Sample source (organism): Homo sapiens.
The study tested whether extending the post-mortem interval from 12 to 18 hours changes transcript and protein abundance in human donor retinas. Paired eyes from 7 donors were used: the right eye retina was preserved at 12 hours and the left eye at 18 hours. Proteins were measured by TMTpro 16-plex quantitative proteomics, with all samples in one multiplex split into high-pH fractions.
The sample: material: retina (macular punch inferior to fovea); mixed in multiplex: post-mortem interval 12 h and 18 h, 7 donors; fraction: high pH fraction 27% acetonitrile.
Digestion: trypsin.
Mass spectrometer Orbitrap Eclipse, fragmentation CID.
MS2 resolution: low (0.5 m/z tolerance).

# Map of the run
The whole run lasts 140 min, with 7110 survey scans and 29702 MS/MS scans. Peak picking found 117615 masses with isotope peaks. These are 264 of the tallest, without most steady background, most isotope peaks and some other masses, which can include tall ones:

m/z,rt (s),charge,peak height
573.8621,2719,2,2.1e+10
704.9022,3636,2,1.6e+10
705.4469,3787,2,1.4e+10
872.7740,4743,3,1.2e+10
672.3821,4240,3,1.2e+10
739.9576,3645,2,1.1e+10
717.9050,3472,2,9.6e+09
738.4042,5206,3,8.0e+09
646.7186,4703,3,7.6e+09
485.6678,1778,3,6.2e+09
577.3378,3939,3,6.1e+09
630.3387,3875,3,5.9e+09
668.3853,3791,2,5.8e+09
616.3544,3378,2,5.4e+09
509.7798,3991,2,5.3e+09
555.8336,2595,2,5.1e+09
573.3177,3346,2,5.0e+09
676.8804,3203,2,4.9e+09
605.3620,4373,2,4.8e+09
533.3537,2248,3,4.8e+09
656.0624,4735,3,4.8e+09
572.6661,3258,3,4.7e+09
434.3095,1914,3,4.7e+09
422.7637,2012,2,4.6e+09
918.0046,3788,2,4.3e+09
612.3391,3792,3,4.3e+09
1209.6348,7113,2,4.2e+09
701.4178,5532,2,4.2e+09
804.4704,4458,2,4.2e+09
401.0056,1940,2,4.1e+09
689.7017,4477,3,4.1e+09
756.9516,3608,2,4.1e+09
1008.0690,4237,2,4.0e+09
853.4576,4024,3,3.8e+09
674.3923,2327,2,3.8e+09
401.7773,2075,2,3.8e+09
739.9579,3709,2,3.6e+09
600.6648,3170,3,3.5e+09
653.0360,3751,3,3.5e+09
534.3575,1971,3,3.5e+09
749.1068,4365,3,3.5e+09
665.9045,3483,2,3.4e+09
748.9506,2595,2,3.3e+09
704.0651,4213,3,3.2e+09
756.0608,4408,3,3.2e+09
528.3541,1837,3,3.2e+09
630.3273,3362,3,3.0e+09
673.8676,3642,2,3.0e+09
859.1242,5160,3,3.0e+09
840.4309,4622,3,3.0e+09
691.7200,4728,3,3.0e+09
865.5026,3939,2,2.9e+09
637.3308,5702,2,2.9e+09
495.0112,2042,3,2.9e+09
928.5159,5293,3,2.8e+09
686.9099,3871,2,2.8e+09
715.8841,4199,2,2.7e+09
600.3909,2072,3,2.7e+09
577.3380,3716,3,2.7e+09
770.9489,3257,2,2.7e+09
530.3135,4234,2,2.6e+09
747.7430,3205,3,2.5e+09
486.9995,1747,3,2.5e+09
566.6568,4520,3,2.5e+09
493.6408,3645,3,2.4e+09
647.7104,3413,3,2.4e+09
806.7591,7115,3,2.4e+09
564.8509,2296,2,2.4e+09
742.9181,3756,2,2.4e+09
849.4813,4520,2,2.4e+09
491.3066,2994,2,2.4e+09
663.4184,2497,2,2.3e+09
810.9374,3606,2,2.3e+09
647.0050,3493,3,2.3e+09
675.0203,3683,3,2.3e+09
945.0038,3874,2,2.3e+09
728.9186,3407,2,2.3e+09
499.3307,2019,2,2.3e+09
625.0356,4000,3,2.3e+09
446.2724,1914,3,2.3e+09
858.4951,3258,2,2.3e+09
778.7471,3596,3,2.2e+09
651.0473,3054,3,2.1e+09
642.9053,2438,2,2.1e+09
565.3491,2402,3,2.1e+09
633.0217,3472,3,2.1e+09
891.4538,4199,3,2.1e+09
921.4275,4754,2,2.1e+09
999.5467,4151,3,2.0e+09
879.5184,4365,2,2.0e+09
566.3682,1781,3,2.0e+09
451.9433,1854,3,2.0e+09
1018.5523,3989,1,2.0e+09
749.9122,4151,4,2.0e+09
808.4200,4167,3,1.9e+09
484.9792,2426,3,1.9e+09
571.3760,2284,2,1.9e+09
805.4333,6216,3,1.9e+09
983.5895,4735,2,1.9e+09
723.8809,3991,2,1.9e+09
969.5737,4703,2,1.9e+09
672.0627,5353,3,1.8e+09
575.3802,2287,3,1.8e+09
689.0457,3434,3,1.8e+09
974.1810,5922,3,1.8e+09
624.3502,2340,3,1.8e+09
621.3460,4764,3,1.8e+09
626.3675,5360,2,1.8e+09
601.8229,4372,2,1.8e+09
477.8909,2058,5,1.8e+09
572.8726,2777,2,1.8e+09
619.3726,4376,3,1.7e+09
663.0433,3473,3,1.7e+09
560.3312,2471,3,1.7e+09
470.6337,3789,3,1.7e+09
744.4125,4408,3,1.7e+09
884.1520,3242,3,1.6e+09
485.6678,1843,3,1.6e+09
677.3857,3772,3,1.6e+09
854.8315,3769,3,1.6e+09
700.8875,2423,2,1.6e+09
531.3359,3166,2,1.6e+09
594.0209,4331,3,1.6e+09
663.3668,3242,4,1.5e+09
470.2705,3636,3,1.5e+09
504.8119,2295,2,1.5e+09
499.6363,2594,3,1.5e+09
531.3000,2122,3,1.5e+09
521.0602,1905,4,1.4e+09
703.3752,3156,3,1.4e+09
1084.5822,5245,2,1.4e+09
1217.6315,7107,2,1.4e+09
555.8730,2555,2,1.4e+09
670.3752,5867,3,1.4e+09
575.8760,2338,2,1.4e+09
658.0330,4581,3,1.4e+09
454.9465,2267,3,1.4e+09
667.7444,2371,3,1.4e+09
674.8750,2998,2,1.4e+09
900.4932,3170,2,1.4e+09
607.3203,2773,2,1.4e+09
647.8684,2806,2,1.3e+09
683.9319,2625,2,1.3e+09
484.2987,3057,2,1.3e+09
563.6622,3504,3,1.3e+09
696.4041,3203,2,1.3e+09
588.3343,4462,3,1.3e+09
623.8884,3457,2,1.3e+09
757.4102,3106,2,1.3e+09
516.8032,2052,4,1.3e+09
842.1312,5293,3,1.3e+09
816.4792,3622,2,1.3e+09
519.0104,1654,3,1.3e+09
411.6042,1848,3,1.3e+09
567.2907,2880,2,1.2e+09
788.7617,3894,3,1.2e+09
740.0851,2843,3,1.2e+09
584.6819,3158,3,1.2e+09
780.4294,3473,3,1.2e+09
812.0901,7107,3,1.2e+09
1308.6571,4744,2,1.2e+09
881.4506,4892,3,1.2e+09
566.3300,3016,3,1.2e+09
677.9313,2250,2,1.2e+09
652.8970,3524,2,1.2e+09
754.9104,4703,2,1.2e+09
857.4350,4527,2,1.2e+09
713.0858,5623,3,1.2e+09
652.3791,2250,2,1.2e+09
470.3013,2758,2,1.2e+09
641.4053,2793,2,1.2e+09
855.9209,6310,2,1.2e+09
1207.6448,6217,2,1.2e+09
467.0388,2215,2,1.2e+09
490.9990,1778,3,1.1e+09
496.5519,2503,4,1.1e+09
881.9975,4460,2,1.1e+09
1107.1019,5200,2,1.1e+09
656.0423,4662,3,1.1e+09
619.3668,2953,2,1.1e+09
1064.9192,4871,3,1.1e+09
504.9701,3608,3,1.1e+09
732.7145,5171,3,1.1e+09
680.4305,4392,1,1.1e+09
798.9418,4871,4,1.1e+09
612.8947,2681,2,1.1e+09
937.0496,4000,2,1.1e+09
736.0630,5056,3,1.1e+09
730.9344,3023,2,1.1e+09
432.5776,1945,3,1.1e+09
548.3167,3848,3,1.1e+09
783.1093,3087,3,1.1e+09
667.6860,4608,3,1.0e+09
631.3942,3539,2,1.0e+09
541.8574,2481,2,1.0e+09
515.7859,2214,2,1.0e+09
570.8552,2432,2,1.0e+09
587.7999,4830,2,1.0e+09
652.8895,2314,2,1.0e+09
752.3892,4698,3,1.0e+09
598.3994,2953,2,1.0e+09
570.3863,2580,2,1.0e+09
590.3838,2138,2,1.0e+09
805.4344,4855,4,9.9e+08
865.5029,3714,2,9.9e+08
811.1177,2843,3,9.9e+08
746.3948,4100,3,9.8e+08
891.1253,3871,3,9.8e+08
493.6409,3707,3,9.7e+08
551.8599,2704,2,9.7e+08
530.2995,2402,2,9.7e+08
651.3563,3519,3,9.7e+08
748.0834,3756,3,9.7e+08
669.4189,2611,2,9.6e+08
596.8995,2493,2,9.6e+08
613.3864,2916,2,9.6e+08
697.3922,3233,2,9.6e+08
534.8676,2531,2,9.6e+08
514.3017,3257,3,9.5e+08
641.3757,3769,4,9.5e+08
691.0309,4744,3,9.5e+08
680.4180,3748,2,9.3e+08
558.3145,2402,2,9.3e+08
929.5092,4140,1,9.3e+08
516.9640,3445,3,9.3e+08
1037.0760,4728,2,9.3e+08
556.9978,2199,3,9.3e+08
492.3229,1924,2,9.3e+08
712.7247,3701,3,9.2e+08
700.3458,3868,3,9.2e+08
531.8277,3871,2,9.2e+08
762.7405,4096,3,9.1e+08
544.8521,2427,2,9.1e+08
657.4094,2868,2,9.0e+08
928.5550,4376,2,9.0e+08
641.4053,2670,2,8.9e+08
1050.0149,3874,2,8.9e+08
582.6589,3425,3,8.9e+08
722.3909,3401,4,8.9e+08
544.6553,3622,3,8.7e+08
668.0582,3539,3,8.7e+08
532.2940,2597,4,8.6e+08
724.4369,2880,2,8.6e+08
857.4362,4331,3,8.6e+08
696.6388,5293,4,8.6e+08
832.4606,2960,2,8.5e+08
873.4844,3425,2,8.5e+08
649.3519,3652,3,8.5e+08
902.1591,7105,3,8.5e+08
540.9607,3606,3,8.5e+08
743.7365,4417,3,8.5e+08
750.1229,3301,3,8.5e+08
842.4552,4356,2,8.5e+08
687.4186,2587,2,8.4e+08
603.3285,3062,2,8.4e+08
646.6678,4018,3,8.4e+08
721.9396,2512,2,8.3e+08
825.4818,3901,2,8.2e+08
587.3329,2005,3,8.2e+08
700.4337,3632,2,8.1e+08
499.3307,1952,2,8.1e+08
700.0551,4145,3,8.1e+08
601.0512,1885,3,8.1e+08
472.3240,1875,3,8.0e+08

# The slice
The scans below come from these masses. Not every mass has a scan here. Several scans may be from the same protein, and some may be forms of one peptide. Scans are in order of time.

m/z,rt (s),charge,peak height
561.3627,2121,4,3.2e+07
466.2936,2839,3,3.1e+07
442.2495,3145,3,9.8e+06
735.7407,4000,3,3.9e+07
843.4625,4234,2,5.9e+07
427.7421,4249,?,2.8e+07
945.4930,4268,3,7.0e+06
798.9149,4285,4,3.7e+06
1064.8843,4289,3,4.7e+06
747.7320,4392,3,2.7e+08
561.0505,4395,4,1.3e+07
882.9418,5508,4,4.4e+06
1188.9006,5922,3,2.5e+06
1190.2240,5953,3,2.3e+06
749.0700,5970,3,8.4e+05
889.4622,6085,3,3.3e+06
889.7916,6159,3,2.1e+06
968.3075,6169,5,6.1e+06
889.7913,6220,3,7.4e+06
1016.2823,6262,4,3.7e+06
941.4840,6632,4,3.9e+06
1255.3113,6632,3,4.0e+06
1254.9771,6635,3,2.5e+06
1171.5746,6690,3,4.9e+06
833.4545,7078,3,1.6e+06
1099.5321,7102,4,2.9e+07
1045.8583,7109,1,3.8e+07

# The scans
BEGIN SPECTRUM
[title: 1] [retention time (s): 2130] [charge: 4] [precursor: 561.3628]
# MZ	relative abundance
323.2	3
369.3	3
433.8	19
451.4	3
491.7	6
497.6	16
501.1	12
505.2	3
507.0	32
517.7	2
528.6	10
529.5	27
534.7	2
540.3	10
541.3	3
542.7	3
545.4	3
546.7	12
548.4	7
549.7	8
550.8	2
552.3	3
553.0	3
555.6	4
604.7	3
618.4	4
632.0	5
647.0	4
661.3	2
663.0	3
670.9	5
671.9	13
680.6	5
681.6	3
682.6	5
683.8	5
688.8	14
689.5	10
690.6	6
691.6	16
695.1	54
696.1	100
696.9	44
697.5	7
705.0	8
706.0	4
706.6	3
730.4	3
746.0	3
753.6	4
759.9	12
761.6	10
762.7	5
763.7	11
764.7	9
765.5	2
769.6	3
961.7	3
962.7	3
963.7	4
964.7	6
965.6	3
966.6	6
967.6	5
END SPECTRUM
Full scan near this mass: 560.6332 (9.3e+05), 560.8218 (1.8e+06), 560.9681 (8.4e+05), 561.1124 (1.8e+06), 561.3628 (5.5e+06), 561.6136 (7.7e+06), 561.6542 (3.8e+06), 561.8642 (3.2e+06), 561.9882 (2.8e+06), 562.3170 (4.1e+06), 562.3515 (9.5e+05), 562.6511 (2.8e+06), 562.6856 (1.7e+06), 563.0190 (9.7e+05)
Putative peptide: [TMTpro]-K[TMTpro]EPAVEK[TMTpro]PK[TMTpro]
Conf.: fairly high, 90%
Source protein: Neurofilament heavy polypeptide (NEFH, P12036)
Assignments: 433.8 [b2 2+], 451.4 [y1], 548.4 [y2], 688.8 [y7 2+], 753.6 [y8 2+]

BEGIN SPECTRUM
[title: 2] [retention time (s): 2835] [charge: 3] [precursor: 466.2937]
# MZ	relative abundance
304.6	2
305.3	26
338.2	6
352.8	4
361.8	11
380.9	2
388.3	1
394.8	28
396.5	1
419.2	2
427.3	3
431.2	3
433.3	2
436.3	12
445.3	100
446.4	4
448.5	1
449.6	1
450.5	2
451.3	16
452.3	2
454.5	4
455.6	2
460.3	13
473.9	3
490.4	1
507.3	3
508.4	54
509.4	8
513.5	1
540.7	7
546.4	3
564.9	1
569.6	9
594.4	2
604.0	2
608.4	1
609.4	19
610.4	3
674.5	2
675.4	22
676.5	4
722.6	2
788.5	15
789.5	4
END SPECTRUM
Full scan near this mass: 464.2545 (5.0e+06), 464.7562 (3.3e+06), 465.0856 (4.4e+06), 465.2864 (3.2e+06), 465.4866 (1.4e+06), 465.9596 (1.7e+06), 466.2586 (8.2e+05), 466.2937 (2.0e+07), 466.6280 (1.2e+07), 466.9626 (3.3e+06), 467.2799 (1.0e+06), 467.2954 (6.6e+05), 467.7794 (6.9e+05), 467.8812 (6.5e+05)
Putative peptide: [TMTpro]-QLEITGK[TMTpro]
Conf.: fairly high, 85%
Other possibilities: [TMTpro]-QIELTGK[TMTpro] (very low, 10%)
Leucine and isoleucine cannot be told apart here.
Source protein: Syntaxin-3 (STX3, Q13277) (or a close relative)
Assignments (best match): 305.3 [y3 2+], 352.8 [y4-H2O 2+], 361.8 [y4 2+], 394.8 [b4 2+], 436.3 [b5-H2O 2+], 445.3 [b5 2+], 451.3 [y1], 452.3 [y1 13C], 460.3 [p-H2O 3+], 508.4 [y2], 509.4 [y2 13C], 546.4 [b2], 609.4 [y3], 610.4 [y3 13C], 675.4 [b3], 676.5 [b3 13C], 788.5 [b4], 789.5 [b4 13C]

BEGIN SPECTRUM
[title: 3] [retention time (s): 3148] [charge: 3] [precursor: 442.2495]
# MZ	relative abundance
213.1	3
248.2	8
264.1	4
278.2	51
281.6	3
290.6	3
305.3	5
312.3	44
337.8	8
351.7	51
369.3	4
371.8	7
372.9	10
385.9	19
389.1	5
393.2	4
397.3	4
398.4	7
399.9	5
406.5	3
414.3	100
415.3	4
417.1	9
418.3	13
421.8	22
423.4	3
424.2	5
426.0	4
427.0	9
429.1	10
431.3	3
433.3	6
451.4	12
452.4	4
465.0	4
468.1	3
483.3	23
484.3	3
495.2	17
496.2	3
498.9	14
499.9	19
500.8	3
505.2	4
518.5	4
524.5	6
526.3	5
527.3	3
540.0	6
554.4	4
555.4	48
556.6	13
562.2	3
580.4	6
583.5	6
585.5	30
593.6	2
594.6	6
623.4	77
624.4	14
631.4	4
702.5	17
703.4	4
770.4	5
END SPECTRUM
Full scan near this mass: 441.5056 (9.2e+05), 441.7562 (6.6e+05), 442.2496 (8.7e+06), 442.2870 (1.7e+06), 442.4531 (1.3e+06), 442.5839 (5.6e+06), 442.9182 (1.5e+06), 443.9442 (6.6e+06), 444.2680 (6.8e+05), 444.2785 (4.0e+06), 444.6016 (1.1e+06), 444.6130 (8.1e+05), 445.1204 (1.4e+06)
Putative peptide: [TMTpro]-IHFPEALGH
Conf.: high, 99%
Source protein: Membrane-associated phosphatidylinositol transfer protein 1 (PITPNM1, O00562)
Assignments: 213.1 [y2], 278.2 [b2 2+], 312.3 [y6 2+], 351.7 [b3 2+], 385.9 [y7 2+], 397.3 [y4], 418.3 [b1], 526.3 [y5], 555.4 [b2], 556.6 [b2 13C], 585.5 [b8 2+], 623.4 [y6], 624.4 [y6 13C], 702.5 [b3], 703.4 [b3 13C], 770.4 [y7]

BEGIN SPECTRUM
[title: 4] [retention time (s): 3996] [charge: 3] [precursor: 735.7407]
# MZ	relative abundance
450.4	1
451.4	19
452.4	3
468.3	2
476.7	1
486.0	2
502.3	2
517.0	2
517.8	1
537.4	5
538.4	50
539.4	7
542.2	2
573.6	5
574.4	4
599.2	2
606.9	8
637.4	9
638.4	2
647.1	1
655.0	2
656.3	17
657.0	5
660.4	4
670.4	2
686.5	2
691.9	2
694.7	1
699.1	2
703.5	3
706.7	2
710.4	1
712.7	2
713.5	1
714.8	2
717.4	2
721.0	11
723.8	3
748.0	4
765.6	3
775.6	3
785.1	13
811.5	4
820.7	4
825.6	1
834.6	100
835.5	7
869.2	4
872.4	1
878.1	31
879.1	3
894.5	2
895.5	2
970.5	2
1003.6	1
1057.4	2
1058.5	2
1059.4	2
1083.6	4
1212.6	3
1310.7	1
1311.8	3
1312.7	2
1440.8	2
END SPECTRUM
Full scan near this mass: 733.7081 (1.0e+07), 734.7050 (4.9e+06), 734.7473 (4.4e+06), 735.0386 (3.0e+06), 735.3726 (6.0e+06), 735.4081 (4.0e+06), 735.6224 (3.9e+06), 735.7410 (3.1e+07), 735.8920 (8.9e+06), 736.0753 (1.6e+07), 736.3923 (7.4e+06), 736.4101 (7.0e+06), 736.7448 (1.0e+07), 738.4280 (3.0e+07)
Putative peptide: [TMTpro]-LQC[Carbamidomethyl]TYIEVEQVSK[TMTpro]
Conf.: high, 99%
Source protein: Secernin-2 (SCRN2, Q96FV2)
Assignments: 451.4 [y1], 452.4 [y1 13C], 538.4 [y2], 539.4 [y2 13C], 606.9 [b7 2+], 637.4 [y3], 638.4 [y3 13C], 656.3 [b8 2+], 721.0 [b9 2+], 765.6 [y4], 785.1 [b10 2+], 834.6 [b11 2+], 869.2 [b12-H2O 2+], 878.1 [b12 2+], 1083.6 [b6], 1212.6 [b7], 1311.8 [b8], 1312.7 [b8 13C], 1440.8 [b9]

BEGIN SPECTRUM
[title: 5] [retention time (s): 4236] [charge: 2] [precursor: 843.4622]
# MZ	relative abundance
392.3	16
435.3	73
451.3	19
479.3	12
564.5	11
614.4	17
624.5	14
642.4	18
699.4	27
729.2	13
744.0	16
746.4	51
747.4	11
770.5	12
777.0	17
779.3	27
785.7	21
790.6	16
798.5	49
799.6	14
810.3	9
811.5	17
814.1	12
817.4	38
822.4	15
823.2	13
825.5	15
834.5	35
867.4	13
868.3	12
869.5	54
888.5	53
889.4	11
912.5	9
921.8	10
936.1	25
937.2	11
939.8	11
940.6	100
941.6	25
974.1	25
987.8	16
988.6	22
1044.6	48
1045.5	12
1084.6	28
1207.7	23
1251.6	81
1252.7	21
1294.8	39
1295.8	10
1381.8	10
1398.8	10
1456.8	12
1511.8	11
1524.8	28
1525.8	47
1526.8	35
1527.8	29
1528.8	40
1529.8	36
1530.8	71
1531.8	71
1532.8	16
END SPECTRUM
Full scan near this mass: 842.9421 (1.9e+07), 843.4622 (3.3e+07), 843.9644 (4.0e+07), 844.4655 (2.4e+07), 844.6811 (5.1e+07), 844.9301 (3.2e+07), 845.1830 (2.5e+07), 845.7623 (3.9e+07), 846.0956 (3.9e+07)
Putative peptide: [TMTpro]-SSYGVAAPVDFLR
Conf.: high, 99%
Source protein: Membrane-associated phosphatidylinositol transfer protein 1 (PITPNM1, O00562)
Assignments: 392.3 [b1], 435.3 [y3], 451.3 [a2], 479.3 [b2], 614.4 [a3], 642.4 [b3], 699.4 [b4], 746.4 [y6], 747.4 [y6 13C], 770.5 [a5], 798.5 [b5], 799.6 [b5 13C], 817.4 [y7], 834.5 [p-H2O 2+], 869.5 [b6], 888.5 [y8], 889.4 [y8 13C], 912.5 [a7], 940.6 [b7], 941.6 [b7 13C], 1044.6 [y10], 1045.5 [y10 13C], 1207.7 [y11], 1251.6 [b10], 1252.7 [b10 13C], 1294.8 [y12], 1295.8 [y12 13C], 1398.8 [b11], 1511.8 [b12]

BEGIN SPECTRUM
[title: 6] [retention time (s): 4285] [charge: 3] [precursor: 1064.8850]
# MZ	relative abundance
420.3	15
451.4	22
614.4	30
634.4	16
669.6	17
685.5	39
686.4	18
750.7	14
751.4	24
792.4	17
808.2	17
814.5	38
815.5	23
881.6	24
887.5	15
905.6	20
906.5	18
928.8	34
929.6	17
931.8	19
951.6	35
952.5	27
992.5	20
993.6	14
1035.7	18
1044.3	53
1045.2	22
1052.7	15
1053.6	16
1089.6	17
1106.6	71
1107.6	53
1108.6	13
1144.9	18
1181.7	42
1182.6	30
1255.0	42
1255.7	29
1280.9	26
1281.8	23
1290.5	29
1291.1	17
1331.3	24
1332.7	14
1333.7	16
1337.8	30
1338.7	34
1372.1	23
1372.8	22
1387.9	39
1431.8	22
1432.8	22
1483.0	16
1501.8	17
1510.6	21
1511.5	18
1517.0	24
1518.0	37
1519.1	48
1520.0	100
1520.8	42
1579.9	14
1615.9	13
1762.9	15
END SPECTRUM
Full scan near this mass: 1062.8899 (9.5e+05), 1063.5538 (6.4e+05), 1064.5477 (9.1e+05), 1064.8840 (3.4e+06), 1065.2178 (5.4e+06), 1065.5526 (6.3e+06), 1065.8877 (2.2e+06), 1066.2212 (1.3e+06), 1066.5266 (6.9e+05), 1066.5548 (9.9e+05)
Putative peptide: [TMTpro]-DITGTLSNPEVFNYGVETHEAYK[TMTpro]
Conf.: high, 99%
Source protein: Ribosyldihydronicotinamide dehydrogenase [quinone] (NQO2, P16083)
Assignments: 420.3 [b1], 451.4 [y1], 614.4 [y2], 634.4 [b3], 669.6 [y9 2+], 685.5 [y3], 686.4 [y3 13C], 792.4 [b5], 808.2 [y11 2+], 814.5 [y4], 815.5 [y4 13C], 881.6 [y12 2+], 887.5 [b6-H2O or y21 3+], 905.6 [b6], 928.8 [b14 2+], 951.6 [y5], 992.5 [b7], 993.6 [b7 13C], 1044.3 [y15 2+], 1052.7 [y6], 1089.6 [b8-NH3], 1106.6 [b8], 1107.6 [b8 13C], 1144.9 [y17 2+], 1181.7 [y7], 1182.6 [y7 13C], 1255.0 [b20 2+], 1290.5 [b21 2+], 1332.7 [b10], 1337.8 [y9], 1372.1 [b22 2+], 1431.8 [b11], 1432.8 [b11 13C]

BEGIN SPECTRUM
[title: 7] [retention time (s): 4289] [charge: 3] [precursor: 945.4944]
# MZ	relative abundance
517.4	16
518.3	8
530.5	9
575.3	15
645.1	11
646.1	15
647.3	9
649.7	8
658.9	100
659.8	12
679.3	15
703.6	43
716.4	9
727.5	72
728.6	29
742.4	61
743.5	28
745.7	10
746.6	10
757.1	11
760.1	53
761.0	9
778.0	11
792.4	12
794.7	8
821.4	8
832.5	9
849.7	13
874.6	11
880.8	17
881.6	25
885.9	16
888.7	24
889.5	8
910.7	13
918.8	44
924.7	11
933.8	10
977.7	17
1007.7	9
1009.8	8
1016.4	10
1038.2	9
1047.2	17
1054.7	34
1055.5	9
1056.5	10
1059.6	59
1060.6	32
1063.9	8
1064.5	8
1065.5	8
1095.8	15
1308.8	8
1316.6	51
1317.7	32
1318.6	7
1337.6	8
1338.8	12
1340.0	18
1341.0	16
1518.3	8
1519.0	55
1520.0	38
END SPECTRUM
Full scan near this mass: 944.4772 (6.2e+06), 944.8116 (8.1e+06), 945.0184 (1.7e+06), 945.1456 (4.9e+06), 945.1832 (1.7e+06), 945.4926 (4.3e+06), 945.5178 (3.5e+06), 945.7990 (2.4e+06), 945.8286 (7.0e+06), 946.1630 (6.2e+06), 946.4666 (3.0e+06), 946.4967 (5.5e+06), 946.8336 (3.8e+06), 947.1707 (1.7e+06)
Putative peptide: [TMTpro]-IVPLPGPP[Oxidation]GAEGLP[Oxidation]GSP[Oxidation]GFP[Oxidation]GPQGDR
Conf.: very low, 30%
Other possibilities: [TMTpro]-IVPLPGPP[Oxidation]GAEGLP[Oxidation]GSP[Oxidation]GFPGP[Oxidation]QGDR (very low, 5%); something unlisted (medium, 65%)
The fragments leave the site open.
Source protein: Collagen alpha-1(IV) chain (COL4A1, P02462), if the peptide is right
Assignments (best match): 517.4 [b2], 530.5 [y10 2+], 649.7 [y13-H2O 2+], 658.9 [y13 2+], 703.6 [b12 2+], 727.5 [b4], 728.6 [b4 13C], 742.4 [y7], 743.5 [y7 13C], 760.1 [b13 2+], 881.6 [b6], 888.7 [b16 2+], 889.5 [y8], 977.7 [y20 2+], 1038.2 [b19-H2O 2+], 1047.2 [b19 2+], 1054.7 [y22 2+], 1059.6 [y10], 1060.6 [y10 13C], 1063.9 [a8], 1316.6 [y13], 1317.7 [y13 13C], 1519.0 [b13], 1520.0 [b13 13C]

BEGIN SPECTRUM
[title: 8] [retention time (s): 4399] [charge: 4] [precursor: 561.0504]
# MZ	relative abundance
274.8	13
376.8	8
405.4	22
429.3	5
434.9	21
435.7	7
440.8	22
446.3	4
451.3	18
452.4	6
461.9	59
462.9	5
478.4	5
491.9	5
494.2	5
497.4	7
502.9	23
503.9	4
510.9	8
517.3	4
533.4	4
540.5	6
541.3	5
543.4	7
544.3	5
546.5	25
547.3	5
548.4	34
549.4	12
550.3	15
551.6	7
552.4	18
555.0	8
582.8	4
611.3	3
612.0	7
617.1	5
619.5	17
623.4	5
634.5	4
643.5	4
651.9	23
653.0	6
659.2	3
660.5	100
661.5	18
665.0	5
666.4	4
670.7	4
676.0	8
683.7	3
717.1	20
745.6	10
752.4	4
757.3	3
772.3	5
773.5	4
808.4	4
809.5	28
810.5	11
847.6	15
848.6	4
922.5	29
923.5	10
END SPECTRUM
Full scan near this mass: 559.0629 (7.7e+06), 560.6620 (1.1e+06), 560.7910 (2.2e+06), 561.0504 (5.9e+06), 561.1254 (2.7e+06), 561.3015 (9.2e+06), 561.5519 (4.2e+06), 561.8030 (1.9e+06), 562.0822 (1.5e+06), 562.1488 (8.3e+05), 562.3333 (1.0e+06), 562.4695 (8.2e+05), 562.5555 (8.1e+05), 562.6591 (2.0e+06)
Putative peptide: [TMTpro]-GFNEGLWEIDNNPK[TMTpro]
Conf.: high, 99%
Source protein: PC4 and SFRS1-interacting protein (PSIP1, O75475)
Assignments: 274.8 [y2 2+], 405.4 [b5 2+], 451.3 [y1], 452.4 [y1 13C], 461.9 [b6 2+], 502.9 [y6 2+], 548.4 [y2], 549.4 [y2 13C], 555.0 [b7 2+], 619.5 [b8 2+], 623.4 [b3], 660.5 [y8 2+], 717.1 [y9 2+], 745.6 [y10 2+], 752.4 [b4], 809.5 [b5], 810.5 [b5 13C], 847.6 [b12 2+], 922.5 [b6], 923.5 [b6 13C]

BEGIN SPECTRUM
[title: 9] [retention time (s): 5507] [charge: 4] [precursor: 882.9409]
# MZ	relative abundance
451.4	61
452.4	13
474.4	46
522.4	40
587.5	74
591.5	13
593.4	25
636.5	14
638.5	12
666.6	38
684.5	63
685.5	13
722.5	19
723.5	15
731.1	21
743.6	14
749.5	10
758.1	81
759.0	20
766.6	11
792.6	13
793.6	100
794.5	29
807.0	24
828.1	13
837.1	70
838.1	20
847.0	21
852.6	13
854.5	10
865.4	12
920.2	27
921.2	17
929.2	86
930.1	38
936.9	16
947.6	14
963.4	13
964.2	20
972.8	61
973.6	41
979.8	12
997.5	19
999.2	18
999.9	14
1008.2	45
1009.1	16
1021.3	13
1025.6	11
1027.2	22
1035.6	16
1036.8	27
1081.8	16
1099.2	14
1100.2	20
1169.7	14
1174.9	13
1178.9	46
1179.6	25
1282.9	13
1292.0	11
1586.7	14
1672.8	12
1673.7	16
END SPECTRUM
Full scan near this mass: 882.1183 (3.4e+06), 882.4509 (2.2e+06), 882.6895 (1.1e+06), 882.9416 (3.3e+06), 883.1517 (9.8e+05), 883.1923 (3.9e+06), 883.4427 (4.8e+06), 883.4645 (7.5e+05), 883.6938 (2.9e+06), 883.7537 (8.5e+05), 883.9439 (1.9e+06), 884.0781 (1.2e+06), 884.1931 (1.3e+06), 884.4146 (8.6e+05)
Putative peptide: [TMTpro]-WNSNDFIDAFASPVEAEGTPEPGAEAAK[TMTpro]
Conf.: high, 99%
Source protein: Membrane-associated phosphatidylinositol transfer protein 1 (PITPNM1, O00562)
Assignments: 451.4 [y1], 452.4 [y1 13C], 474.4 [y7 2+], 522.4 [y2], 587.5 [y9 2+], 593.4 [y3], 666.6 [y11 2+], 684.5 [b9 2+], 722.5 [y4], 731.1 [y12 2+], 758.1 [b10 2+], 766.6 [y13 2+], 793.6 [y5], 794.5 [y5 13C], 837.1 [b12 2+], 920.2 [y16-H2O 2+], 929.2 [y16 2+], 947.6 [y7], 972.8 [y17 2+], 1008.2 [y18 2+], 1081.8 [y19 2+], 1169.7 [b19-H2O 2+], 1174.9 [y21 2+], 1178.9 [b19 2+], 1292.0 [b21 2+], 1672.8 [b12]

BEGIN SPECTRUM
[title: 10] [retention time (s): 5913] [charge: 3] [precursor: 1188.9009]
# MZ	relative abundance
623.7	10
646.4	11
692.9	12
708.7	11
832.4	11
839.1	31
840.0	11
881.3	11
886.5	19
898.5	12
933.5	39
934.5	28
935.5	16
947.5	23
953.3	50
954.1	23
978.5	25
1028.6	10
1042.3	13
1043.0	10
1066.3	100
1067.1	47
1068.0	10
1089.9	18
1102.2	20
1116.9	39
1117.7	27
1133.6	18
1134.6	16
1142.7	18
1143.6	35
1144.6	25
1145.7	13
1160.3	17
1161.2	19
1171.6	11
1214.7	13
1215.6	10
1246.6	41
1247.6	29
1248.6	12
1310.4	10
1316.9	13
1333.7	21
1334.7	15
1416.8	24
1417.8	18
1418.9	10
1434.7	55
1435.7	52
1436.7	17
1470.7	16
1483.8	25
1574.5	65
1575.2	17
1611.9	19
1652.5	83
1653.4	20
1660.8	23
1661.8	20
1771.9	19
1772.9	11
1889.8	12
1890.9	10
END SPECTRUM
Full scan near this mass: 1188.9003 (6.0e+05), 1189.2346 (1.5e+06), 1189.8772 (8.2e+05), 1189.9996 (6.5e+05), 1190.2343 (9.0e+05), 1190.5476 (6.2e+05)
Putative peptide: [TMTpro]-NDYSYWLSTPEPMPM[Oxidation]SMAPITGENIRPF
Conf.: low, 45%
Other possibilities: [TMTpro]-NDYSYWLSTPEPMPMSM[Oxidation]APITGENIRPF (very low, 25%); [TMTpro]-NDYSYWLSTPEPM[Oxidation]PMSMAPITGENIRPF (very low, 15%); something unlisted (very low, 15%)
The fragments leave the site open.
Source protein: Collagen alpha-1(IV) chain (COL4A1, P02462)
Assignments (best match): 646.4 [y5], 832.4 [y7], 839.1 [y15 2+], 933.5 [y8], 934.5 [y8 13C], 947.5 [b5], 953.3 [y17 2+], 1028.6 [y9-H2O], 1066.3 [y19 2+], 1116.9 [y20 2+], 1133.6 [b6], 1134.6 [b6 13C], 1143.6 [y10], 1144.6 [y10 13C], 1160.3 [y21 2+], 1214.7 [y11], 1215.6 [y11 13C], 1246.6 [b7], 1247.6 [b7 13C], 1316.9 [b20 2+], 1333.7 [b8], 1334.7 [b8 13C], 1416.8 [b9-H2O], 1417.8 [b9-H2O 13C], 1434.7 [b9 or y25 2+], 1660.8 [b11], 1661.8 [b11 13C]

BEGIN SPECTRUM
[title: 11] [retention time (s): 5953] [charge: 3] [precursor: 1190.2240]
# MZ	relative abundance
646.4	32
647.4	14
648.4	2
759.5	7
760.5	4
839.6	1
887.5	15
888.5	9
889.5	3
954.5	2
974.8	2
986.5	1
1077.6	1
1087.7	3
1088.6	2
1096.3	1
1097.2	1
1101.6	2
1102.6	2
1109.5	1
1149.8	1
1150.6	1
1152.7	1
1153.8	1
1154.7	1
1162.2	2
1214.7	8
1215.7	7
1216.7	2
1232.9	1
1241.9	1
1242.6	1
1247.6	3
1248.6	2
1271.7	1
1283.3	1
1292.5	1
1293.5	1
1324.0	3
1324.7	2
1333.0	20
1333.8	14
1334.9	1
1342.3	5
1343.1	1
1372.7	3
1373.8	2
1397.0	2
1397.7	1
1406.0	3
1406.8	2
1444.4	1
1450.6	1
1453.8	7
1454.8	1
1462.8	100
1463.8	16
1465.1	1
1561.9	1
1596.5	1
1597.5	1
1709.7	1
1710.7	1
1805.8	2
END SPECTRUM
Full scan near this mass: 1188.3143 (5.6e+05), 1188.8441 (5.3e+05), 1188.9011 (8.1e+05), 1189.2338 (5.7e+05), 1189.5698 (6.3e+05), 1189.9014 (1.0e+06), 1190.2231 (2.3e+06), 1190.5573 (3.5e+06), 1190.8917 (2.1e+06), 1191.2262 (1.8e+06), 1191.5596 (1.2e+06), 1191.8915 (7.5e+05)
Putative peptide: [TMTpro]-C[Carbamidomethyl]LNFDFIGTSTDESSDDLC[Carbamidomethyl]TVQIPTSWR
Conf.: fairly high, 90%
Source protein: Exportin-7 (XPO7, Q9UIA9)
Assignments: 646.4 [y5], 647.4 [y5 13C], 759.5 [y6], 760.5 [y6 13C], 887.5 [y7], 888.5 [y7 13C], 1087.7 [y9], 1088.6 [y9 13C], 1101.6 [b6], 1102.6 [b6 13C], 1214.7 [b7], 1215.7 [b7 13C], 1247.6 [y10], 1248.6 [y10 13C], 1333.0 [b21-H2O 2+], 1372.7 [b9], 1373.8 [b9 13C]

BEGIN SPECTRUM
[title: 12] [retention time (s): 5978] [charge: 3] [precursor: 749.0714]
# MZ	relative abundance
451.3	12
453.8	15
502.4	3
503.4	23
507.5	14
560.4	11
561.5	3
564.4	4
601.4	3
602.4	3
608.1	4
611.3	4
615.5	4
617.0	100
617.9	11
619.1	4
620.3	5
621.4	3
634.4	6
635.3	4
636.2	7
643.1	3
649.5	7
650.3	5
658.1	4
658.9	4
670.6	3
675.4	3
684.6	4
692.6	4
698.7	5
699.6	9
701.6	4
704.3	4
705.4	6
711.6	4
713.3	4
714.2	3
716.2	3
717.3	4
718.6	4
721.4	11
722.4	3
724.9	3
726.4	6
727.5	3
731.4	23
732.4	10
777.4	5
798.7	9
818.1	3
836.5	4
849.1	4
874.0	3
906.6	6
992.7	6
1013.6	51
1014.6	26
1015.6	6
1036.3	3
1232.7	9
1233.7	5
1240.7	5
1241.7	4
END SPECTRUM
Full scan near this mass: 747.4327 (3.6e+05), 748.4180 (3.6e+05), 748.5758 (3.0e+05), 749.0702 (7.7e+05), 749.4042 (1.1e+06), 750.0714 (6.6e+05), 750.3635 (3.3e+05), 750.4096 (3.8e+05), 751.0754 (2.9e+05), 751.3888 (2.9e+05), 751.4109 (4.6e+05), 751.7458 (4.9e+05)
Putative peptide: [TMTpro]-C[Carbamidomethyl]LAQEVNIPDWIVDLR
Conf.: fairly high, 90%
Source protein: Ribosomal biogenesis protein LAS1L (LAS1L, Q9Y4W2)
Assignments: 453.8 [b5 2+], 502.4 [y4], 503.4 [b6 2+], 507.5 [y8 2+], 560.4 [b2-H2O or b7 2+], 615.5 [y5], 617.0 [b8 2+], 649.5 [b3], 670.6 [y11 2+], 777.4 [b4], 906.6 [b5], 1013.6 [y8], 1014.6 [y8 13C], 1232.7 [b8], 1233.7 [b8 13C], 1240.7 [y10], 1241.7 [y10 13C]

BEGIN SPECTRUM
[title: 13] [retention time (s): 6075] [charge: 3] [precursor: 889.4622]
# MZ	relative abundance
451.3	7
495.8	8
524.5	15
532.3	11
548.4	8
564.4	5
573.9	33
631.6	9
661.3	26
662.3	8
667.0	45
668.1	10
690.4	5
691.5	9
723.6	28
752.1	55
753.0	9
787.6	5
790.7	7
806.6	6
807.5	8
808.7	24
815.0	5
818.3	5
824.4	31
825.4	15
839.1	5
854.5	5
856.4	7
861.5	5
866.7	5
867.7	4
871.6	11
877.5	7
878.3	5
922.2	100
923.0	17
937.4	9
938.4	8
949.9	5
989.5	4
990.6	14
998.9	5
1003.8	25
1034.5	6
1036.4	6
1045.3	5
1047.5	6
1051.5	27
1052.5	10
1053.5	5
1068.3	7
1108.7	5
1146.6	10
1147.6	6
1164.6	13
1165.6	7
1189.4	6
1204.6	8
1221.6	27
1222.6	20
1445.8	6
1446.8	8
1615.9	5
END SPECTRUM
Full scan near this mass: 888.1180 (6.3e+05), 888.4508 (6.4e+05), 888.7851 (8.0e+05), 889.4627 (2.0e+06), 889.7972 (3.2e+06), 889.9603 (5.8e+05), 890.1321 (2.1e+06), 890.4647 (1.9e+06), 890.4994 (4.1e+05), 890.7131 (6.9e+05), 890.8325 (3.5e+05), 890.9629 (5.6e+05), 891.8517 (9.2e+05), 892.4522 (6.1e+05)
Putative peptide: [TMTpro]-GSELWLGVDALGLNIYEQNDR
Conf.: high, 99%
Source protein: Moesin (MSN, P26038)
Assignments: 524.5 [b7 2+], 532.3 [y4], 573.9 [b8 2+], 631.6 [b9 2+], 661.3 [y5], 662.3 [y5 13C], 667.0 [b10 2+], 691.5 [b4], 723.6 [b11 2+], 752.1 [b12 2+], 808.7 [b13 2+], 824.4 [y6], 825.4 [y6 13C], 839.1 [y15 2+], 877.5 [b5], 878.3 [b5 13C], 922.2 [b15 2+], 937.4 [y7], 990.6 [b6], 1003.8 [b16 2+], 1034.5 [y8-NH3], 1045.3 [y18 2+], 1047.5 [b7], 1051.5 [y8], 1052.5 [y8 13C], 1068.3 [b17 2+], 1146.6 [b8], 1164.6 [y9], 1165.6 [y9 13C], 1204.6 [y10-NH3], 1221.6 [y10], 1222.6 [y10 13C], 1445.8 [b11], 1615.9 [b13]

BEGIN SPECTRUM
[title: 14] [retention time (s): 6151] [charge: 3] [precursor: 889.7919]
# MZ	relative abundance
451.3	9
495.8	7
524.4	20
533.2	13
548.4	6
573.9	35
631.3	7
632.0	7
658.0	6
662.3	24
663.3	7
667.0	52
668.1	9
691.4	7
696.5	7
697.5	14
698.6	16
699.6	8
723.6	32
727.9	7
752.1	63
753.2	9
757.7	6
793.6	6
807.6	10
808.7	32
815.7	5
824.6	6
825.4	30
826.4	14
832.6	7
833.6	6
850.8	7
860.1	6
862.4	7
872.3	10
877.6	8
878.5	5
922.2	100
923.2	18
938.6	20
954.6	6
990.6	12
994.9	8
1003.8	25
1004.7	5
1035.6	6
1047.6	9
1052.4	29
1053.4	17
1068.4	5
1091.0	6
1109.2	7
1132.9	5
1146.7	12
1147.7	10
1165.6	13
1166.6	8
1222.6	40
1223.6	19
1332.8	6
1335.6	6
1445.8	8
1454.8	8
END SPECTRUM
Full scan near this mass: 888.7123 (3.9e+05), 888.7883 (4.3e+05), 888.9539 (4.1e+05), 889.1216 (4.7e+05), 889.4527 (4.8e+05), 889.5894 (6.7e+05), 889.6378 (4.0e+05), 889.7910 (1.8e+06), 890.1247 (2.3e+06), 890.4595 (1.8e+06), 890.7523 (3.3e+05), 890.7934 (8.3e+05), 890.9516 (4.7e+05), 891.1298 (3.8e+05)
Compared with scan 13, this peptide measures about 0.99 Da heavier. Shared peaks include that scan's b8 2+, b10 2+, b11, b11 2+, b12 2+, b13 2+, b15 2+ and b16 2+.
Putative peptide: [TMTpro]-GSELWLGVDALGLNIYEQN[Deamidated]DR
Conf.: medium, 65%
Other possibilities: [TMTpro]-GSELWLGVDALGLNIYEQ[Deamidated]NDR (very low, 35%)
The fragments leave the site open.
Source protein: Moesin (MSN, P26038)
Assignments (best match): 524.4 [b7 2+], 533.2 [y4], 573.9 [b8 2+], 658.0 [b10-H2O 2+], 662.3 [y5], 663.3 [y5 13C], 667.0 [b10 2+], 691.4 [b4], 723.6 [b11 2+], 752.1 [b12 2+], 808.7 [b13 2+], 825.4 [y6], 826.4 [y6 13C], 877.6 [b5], 878.5 [b5 13C], 922.2 [b15 2+], 938.6 [y7], 990.6 [b6], 1003.8 [b16 2+], 1047.6 [b7], 1052.4 [y8], 1053.4 [y8 13C], 1146.7 [b8], 1147.7 [b8 13C], 1165.6 [y9], 1166.6 [y9 13C], 1222.6 [y10], 1223.6 [y10 13C], 1332.8 [b10], 1335.6 [y11], 1445.8 [b11]

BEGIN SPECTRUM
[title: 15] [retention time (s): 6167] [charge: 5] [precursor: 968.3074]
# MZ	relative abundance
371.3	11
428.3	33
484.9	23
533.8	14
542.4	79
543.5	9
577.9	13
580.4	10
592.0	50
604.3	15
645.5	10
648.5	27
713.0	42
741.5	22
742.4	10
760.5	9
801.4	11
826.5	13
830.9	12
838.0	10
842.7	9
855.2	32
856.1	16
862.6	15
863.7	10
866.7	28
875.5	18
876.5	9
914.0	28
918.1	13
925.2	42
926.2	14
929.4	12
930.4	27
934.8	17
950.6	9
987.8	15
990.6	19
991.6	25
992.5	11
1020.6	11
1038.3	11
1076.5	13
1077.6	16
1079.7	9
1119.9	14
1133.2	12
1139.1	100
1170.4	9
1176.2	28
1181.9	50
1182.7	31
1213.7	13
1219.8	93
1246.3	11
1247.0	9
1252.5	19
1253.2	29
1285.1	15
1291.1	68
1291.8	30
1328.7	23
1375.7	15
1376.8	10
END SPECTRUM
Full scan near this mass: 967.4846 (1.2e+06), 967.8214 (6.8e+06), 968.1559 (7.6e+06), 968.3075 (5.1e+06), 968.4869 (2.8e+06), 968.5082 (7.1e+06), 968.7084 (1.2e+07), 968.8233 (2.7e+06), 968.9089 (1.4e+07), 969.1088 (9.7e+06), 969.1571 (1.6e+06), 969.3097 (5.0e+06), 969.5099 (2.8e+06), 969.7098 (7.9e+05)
Putative peptide: unidentified

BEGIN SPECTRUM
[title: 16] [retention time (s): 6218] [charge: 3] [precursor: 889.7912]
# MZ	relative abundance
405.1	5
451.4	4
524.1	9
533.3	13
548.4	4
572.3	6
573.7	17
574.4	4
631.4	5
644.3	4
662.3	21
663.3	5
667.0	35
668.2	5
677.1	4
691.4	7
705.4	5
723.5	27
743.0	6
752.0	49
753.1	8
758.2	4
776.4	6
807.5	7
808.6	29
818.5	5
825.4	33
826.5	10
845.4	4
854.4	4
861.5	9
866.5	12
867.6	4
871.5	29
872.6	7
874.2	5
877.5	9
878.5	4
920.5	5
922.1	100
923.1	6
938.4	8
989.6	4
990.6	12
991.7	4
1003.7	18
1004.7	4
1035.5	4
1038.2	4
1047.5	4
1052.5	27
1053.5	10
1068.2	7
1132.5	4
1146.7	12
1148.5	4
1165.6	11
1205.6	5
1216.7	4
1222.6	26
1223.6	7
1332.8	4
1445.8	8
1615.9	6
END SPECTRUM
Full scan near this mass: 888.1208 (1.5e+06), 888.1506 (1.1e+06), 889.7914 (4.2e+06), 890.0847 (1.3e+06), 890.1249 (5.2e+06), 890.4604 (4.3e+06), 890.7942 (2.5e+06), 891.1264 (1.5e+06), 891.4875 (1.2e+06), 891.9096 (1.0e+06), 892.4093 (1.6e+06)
Against scan 13, this peptide measures about 0.99 Da heavier. Shared peaks include scan 13's b11, b11 2+, b12 2+, b13, b13 2+, b15 2+, b16 2+ and b17 2+.
Putative peptide: [TMTpro]-GSELWLGVDALGLNIYEQN[Deamidated]DR
Conf.: medium, 75%
Other possibilities: [TMTpro]-GSELWLGVDALGLNIYEQ[Deamidated]NDR (very low, 15%)
The fragments leave the site open.
Source protein: Moesin (MSN, P26038)
Assignments (best match): 405.1 [y3], 533.3 [y4], 644.3 [y5-H2O], 662.3 [y5], 663.3 [y5 13C], 667.0 [b10 2+], 691.4 [b4], 723.5 [b11 2+], 743.0 [b12-H2O 2+], 752.0 [b12 2+], 808.6 [b13 2+], 825.4 [y6], 826.5 [y6 13C], 877.5 [b5], 878.5 [b5 13C], 920.5 [y7-H2O], 922.1 [b15 2+], 938.4 [y7], 990.6 [b6], 991.7 [b6 13C], 1003.7 [b16 2+], 1035.5 [y8-NH3], 1047.5 [b7], 1052.5 [y8], 1053.5 [y8 13C], 1068.2 [b17 2+], 1146.7 [b8], 1148.5 [y9-NH3], 1165.6 [y9], 1205.6 [y10-NH3], 1222.6 [y10], 1223.6 [y10 13C], 1332.8 [b10], 1445.8 [b11], 1615.9 [b13]

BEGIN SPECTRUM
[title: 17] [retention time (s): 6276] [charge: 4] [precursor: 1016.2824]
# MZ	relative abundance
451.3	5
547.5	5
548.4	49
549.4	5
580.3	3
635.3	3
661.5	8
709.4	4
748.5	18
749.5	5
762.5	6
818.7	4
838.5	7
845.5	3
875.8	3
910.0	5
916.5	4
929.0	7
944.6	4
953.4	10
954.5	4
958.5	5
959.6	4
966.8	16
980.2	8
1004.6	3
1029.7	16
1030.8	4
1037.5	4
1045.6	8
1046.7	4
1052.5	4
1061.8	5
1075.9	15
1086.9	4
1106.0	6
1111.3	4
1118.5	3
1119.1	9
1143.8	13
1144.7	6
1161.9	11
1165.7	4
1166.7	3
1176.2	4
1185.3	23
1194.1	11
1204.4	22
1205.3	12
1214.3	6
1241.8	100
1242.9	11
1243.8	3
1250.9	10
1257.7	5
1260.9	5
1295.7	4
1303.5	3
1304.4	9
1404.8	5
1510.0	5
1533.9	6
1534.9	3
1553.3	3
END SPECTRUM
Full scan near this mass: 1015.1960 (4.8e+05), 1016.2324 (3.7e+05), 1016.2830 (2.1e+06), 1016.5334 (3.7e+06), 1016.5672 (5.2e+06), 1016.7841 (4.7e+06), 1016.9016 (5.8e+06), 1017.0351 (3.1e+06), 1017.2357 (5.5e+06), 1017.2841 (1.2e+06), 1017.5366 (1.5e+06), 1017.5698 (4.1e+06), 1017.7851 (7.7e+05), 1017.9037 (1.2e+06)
Putative peptide: [TMTpro]-C[Carbamidomethyl]GLLPISPEALSLGEVAYHDYHGILVDEEEK[TMTpro]
Conf.: high, 99%
Source protein: Alpha-adducin (ADD1, P35611)
Assignments: 451.3 [y1], 580.3 [y2], 635.3 [b3], 709.4 [y3], 748.5 [b4], 749.5 [b4 13C], 838.5 [y4], 845.5 [b5], 944.6 [y13 2+], 953.4 [y5], 954.5 [y5 13C], 958.5 [b6], 959.6 [b6 13C], 966.8 [b24 3+], 1029.7 [y25-H2O 3+], 1045.6 [b7], 1046.7 [b7 13C], 1052.5 [y6], 1061.8 [y15 2+], 1075.9 [b27 3+], 1111.3 [y16 2+], 1161.9 [b29 3+], 1165.7 [y7], 1166.7 [y7 13C], 1194.1 [y30-H2O 3+], 1204.4 [y18 2+], 1214.3 [b20 2+], 1304.4 [y20 2+]

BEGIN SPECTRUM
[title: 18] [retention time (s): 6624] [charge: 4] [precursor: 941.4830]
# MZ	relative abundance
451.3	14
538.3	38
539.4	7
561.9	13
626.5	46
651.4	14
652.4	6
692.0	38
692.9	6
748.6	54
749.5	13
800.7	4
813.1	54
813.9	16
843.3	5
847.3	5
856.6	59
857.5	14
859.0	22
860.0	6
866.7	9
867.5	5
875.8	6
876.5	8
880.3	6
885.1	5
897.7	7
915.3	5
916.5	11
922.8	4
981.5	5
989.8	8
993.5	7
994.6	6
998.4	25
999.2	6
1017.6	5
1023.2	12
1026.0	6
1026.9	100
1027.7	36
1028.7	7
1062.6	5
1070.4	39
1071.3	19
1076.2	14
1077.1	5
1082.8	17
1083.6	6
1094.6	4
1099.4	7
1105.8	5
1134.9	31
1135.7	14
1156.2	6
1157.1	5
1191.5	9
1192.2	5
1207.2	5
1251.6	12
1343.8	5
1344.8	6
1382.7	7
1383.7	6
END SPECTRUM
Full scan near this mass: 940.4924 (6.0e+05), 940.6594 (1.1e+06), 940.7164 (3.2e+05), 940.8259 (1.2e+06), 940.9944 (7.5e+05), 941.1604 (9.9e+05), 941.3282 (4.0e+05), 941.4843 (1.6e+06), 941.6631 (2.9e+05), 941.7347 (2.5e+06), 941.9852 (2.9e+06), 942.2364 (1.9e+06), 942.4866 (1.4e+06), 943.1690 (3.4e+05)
Putative peptide: [TMTpro]-TTDEELEEMLESGNPAIFTSGIIDSQISK[TMTpro]
Conf.: high, 99%
Source protein: Syntaxin-3 (STX3, Q13277)
Assignments: 451.3 [y1], 538.3 [y2], 539.4 [y2 13C], 561.9 [b7 2+], 626.5 [b8 2+], 651.4 [y3], 652.4 [y3 13C], 692.0 [b9 2+], 748.6 [b10 2+], 813.1 [b11 2+], 856.6 [b12 2+], 866.7 [y5], 867.5 [y5 13C], 880.3 [b5], 981.5 [y6], 993.5 [b6], 998.4 [y16 2+], 1026.0 [b16 2+], 1026.9 [y17 2+], 1070.4 [y18 2+], 1082.8 [b17 2+], 1094.6 [y7], 1134.9 [y19 2+], 1156.2 [b18 2+], 1191.5 [y20 2+], 1251.6 [b8]

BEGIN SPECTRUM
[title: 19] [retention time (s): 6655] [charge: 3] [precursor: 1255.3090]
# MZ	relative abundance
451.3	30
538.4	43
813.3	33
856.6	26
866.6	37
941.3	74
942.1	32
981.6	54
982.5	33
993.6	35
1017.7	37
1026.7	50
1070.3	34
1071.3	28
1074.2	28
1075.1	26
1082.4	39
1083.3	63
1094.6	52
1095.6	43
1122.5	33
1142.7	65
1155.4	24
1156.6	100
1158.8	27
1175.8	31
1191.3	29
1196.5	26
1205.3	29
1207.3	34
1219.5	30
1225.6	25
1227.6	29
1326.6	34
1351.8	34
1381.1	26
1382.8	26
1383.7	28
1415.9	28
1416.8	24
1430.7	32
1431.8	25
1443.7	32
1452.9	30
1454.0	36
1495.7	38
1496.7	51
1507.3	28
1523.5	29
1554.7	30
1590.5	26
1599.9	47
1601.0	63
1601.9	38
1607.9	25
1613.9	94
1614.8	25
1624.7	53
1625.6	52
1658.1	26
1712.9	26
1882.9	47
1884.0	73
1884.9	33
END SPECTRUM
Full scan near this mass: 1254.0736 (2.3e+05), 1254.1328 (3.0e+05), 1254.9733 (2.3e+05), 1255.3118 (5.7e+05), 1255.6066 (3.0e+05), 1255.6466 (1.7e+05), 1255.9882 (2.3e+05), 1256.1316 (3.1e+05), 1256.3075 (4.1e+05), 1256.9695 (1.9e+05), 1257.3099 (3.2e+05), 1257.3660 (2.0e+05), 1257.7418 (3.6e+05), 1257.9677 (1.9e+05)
Putative peptide: [TMTpro]-TTDEELEEMLESGNPAIFTSGIIDSQISK[TMTpro] picked at isotope +1
Conf.: low, 45%
Other possibilities: [TMTpro]-TTDEELEEMLESGN[Deamidated]PAIFTSGIIDSQISK[TMTpro] (very low, 30%); something unlisted (very low, 25%)
A deamidated peptide is hard to tell from a heavier isotope of the unmodified one.
Source protein: Syntaxin-3 (STX3, Q13277), if the peptide is right
Assignments (best match): 451.3 [y1], 538.4 [y2], 856.6 [b12 2+], 866.6 [y5], 941.3 [y15 2+], 981.6 [y6], 982.5 [y6 13C], 993.6 [b6], 1026.7 [y17 2+], 1070.3 [y18 2+], 1082.4 [b17 2+], 1094.6 [y7], 1095.6 [y7 13C], 1122.5 [b7], 1191.3 [y20 2+], 1351.8 [y10], 1382.8 [b9 or b23-H2O 2+], 1452.9 [y11], 1495.7 [b10], 1599.9 [y12], 1624.7 [b11], 1625.6 [b11 13C], 1712.9 [y13], 1882.9 [b14]

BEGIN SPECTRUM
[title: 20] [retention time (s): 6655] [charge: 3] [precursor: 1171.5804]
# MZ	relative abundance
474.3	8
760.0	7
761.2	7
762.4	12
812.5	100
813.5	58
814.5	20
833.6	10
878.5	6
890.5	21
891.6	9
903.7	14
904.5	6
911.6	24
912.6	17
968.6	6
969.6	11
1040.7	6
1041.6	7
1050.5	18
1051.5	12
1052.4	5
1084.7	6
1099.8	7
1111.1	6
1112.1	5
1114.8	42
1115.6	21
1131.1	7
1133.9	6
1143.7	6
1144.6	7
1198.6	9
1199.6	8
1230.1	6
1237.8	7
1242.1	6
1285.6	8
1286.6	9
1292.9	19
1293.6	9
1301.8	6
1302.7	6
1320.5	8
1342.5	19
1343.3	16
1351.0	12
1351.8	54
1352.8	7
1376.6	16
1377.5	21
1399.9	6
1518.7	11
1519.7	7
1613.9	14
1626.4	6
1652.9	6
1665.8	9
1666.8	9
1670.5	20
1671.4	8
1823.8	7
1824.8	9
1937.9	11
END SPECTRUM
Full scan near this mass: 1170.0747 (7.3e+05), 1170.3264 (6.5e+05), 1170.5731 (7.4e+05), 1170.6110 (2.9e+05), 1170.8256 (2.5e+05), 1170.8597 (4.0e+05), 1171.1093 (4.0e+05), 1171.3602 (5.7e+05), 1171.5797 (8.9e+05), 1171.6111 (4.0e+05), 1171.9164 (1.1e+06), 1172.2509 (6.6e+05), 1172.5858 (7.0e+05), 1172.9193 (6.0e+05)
Putative peptide: [TMTpro]-EGEAAGAC[Carbamidomethyl]PEEIFSALQYSGTEVPLQWLR
Conf.: fairly high, 90%
Source protein: E3 ubiquitin-protein ligase RNF31 (RNF31, Q96EP0)
Assignments: 474.3 [y3], 760.0 [b12 2+], 762.4 [b5], 812.5 [y6], 813.5 [y6 13C], 833.6 [b13 2+], 890.5 [b7], 891.6 [b7 13C], 903.7 [b15-H2O 2+], 911.6 [y7], 1040.7 [y8], 1050.5 [b8], 1051.5 [b8 13C], 1114.8 [b18 2+], 1198.6 [y10], 1285.6 [y11], 1301.8 [b22 2+], 1351.0 [b23 2+], 1376.6 [y24 2+], 1399.9 [b24 2+], 1518.7 [b12], 1519.7 [b12 13C], 1665.8 [b13], 1666.8 [b13 13C], 1823.8 [b15], 1824.8 [b15 13C]

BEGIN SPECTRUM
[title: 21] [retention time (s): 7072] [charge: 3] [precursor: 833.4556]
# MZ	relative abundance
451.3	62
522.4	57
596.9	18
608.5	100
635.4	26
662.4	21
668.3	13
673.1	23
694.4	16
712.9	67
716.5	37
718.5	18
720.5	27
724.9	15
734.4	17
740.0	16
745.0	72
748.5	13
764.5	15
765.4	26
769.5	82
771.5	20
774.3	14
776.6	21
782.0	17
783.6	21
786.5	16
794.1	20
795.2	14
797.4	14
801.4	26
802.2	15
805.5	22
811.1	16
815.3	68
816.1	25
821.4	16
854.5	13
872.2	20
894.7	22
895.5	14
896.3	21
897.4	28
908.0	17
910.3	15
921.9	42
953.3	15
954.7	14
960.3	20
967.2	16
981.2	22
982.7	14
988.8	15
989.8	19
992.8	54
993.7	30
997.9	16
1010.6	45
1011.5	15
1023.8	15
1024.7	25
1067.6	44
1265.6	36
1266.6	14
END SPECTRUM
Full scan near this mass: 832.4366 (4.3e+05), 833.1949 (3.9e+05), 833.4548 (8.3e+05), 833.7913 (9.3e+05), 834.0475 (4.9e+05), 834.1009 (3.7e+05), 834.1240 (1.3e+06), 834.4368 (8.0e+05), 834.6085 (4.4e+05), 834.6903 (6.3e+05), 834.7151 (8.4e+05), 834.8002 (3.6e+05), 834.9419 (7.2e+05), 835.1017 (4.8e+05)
Putative peptide: [Acetyl]-AVAVAMAGALIGSEPGPAEELAK[TMTpro]
Conf.: high, 99%
Source protein: ATP-dependent RNA helicase DHX8 (DHX8, Q14562)
Assignments: 451.3 [y1], 522.4 [y2], 608.5 [y9 2+], 635.4 [y3], 716.5 [y11 2+], 745.0 [y12 2+], 764.5 [y4], 801.4 [y13 2+], 897.4 [b10], 921.9 [y16 2+], 1010.6 [b11], 1011.5 [b11 13C], 1024.7 [b22 2+], 1067.6 [b12], 1265.6 [b14-H2O], 1266.6 [b14-H2O 13C]

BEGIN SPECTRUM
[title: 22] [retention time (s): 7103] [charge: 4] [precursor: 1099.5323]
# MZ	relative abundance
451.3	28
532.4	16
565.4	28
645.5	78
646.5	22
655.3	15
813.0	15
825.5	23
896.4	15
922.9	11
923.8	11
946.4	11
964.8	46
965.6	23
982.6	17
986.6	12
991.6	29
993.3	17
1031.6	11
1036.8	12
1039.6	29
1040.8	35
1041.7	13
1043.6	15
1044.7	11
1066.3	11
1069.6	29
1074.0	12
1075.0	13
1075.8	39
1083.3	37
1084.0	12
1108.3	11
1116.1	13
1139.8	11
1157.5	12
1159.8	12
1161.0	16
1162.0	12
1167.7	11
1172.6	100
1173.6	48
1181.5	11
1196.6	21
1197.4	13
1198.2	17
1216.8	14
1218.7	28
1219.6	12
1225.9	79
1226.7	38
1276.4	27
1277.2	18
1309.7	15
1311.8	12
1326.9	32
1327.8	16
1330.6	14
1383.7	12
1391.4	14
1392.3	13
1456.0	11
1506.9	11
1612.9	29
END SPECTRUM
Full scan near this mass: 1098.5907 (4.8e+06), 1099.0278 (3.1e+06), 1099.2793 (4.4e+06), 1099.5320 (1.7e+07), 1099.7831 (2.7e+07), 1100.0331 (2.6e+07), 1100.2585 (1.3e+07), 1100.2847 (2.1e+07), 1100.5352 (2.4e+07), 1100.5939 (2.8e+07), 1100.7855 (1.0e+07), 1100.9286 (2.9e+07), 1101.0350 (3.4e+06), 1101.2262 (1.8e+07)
Putative peptide: [TMTpro]-NILPDEGEPTDEETTGDISDSMDFVLLNFAEMNK[TMTpro]
Conf.: high, 99%
Source protein: Vacuolar protein sorting-associated protein 35 (VPS35, Q96QK1)
Assignments: 451.3 [y1], 532.4 [b2], 565.4 [y2], 645.5 [b3], 646.5 [b3 13C], 825.5 [y4], 896.4 [y5], 986.6 [b6], 1039.6 [y15 2+], 1043.6 [b7 or y6], 1083.3 [y16 2+], 1116.1 [b18 2+], 1139.8 [y17 2+], 1157.5 [y7], 1159.8 [b19 2+], 1172.6 [b8], 1173.6 [b8 13C], 1197.4 [y18 2+], 1225.9 [y19 2+], 1276.4 [y20 2+], 1326.9 [y21 2+], 1383.7 [b23 2+ or y9], 1391.4 [y22 2+], 1456.0 [y23 2+], 1506.9 [b25 2+]

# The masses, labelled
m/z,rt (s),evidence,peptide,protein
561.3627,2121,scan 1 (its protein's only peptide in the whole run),[TMTpro]-K[TMTpro]EPAVEK[TMTpro]PK[TMTpro],NEFH (rests on one peptide)
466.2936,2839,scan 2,[TMTpro]-QLEITGK[TMTpro],STX3 (or a close relative)
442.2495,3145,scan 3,[TMTpro]-IHFPEALGH,PITPNM1
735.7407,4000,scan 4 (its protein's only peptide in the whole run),[TMTpro]-LQC[Carbamidomethyl]TYIEVEQVSK[TMTpro],SCRN2 (rests on one peptide)
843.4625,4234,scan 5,[TMTpro]-SSYGVAAPVDFLR,PITPNM1
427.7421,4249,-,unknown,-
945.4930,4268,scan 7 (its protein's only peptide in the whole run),[TMTpro]-IVPLPGPP[Oxidation]GAEGLP[Oxidation]GSP[Oxidation]GFP[Oxidation]GPQGDR (only a guess),"COL4A1, if the peptide is right (rests on one peptide)"
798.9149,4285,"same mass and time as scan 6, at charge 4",[TMTpro]-DITGTLSNPEVFNYGVETHEAYK[TMTpro],NQO2
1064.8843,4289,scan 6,[TMTpro]-DITGTLSNPEVFNYGVETHEAYK[TMTpro],NQO2
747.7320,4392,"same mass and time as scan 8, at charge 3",[TMTpro]-GFNEGLWEIDNNPK[TMTpro],PSIP1
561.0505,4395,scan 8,[TMTpro]-GFNEGLWEIDNNPK[TMTpro],PSIP1
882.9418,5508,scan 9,[TMTpro]-WNSNDFIDAFASPVEAEGTPEPGAEAAK[TMTpro],PITPNM1
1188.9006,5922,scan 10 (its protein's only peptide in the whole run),[TMTpro]-NDYSYWLSTPEPMPM[Oxidation]SMAPITGENIRPF (site uncertain),COL4A1 (rests on one peptide)
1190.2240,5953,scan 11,[TMTpro]-C[Carbamidomethyl]LNFDFIGTSTDESSDDLC[Carbamidomethyl]TVQIPTSWR,XPO7
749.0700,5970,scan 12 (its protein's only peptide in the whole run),[TMTpro]-C[Carbamidomethyl]LAQEVNIPDWIVDLR,LAS1L (rests on one peptide)
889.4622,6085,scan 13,[TMTpro]-GSELWLGVDALGLNIYEQNDR,MSN
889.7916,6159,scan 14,[TMTpro]-GSELWLGVDALGLNIYEQN[Deamidated]DR (site uncertain),MSN
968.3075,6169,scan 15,unknown,-
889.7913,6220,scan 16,[TMTpro]-GSELWLGVDALGLNIYEQN[Deamidated]DR (site uncertain),MSN
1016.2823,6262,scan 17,[TMTpro]-C[Carbamidomethyl]GLLPISPEALSLGEVAYHDYHGILVDEEEK[TMTpro],ADD1
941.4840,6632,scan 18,[TMTpro]-TTDEELEEMLESGNPAIFTSGIIDSQISK[TMTpro],STX3
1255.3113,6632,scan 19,[TMTpro]-TTDEELEEMLESGNPAIFTSGIIDSQISK[TMTpro] picked at isotope +1 (only a guess),"STX3, if the peptide is right"
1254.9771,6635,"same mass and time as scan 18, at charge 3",[TMTpro]-TTDEELEEMLESGNPAIFTSGIIDSQISK[TMTpro],STX3
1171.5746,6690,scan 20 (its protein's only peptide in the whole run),[TMTpro]-EGEAAGAC[Carbamidomethyl]PEEIFSALQYSGTEVPLQWLR,RNF31 (rests on one peptide)
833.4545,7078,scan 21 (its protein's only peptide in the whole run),[Acetyl]-AVAVAMAGALIGSEPGPAEELAK[TMTpro],DHX8 (rests on one peptide)
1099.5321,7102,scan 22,[TMTpro]-NILPDEGEPTDEETTGDISDSMDFVLLNFAEMNK[TMTpro],VPS35
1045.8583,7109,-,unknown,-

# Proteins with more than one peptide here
- Scans 2 and 18: 2 peptides of Syntaxin-3 (STX3, Q13277). These scans cover residues 152-158 and 160-188 of its 289 residues. 1 of the peptides could also come from a close relative. Scan 19 may belong here too.
- Scans 3, 5 and 9: 3 peptides of Membrane-associated phosphatidylinositol transfer protein 1 (PITPNM1, O00562). These scans cover residues 371-398, 466-474 and 1190-1202 of its 1244 residues.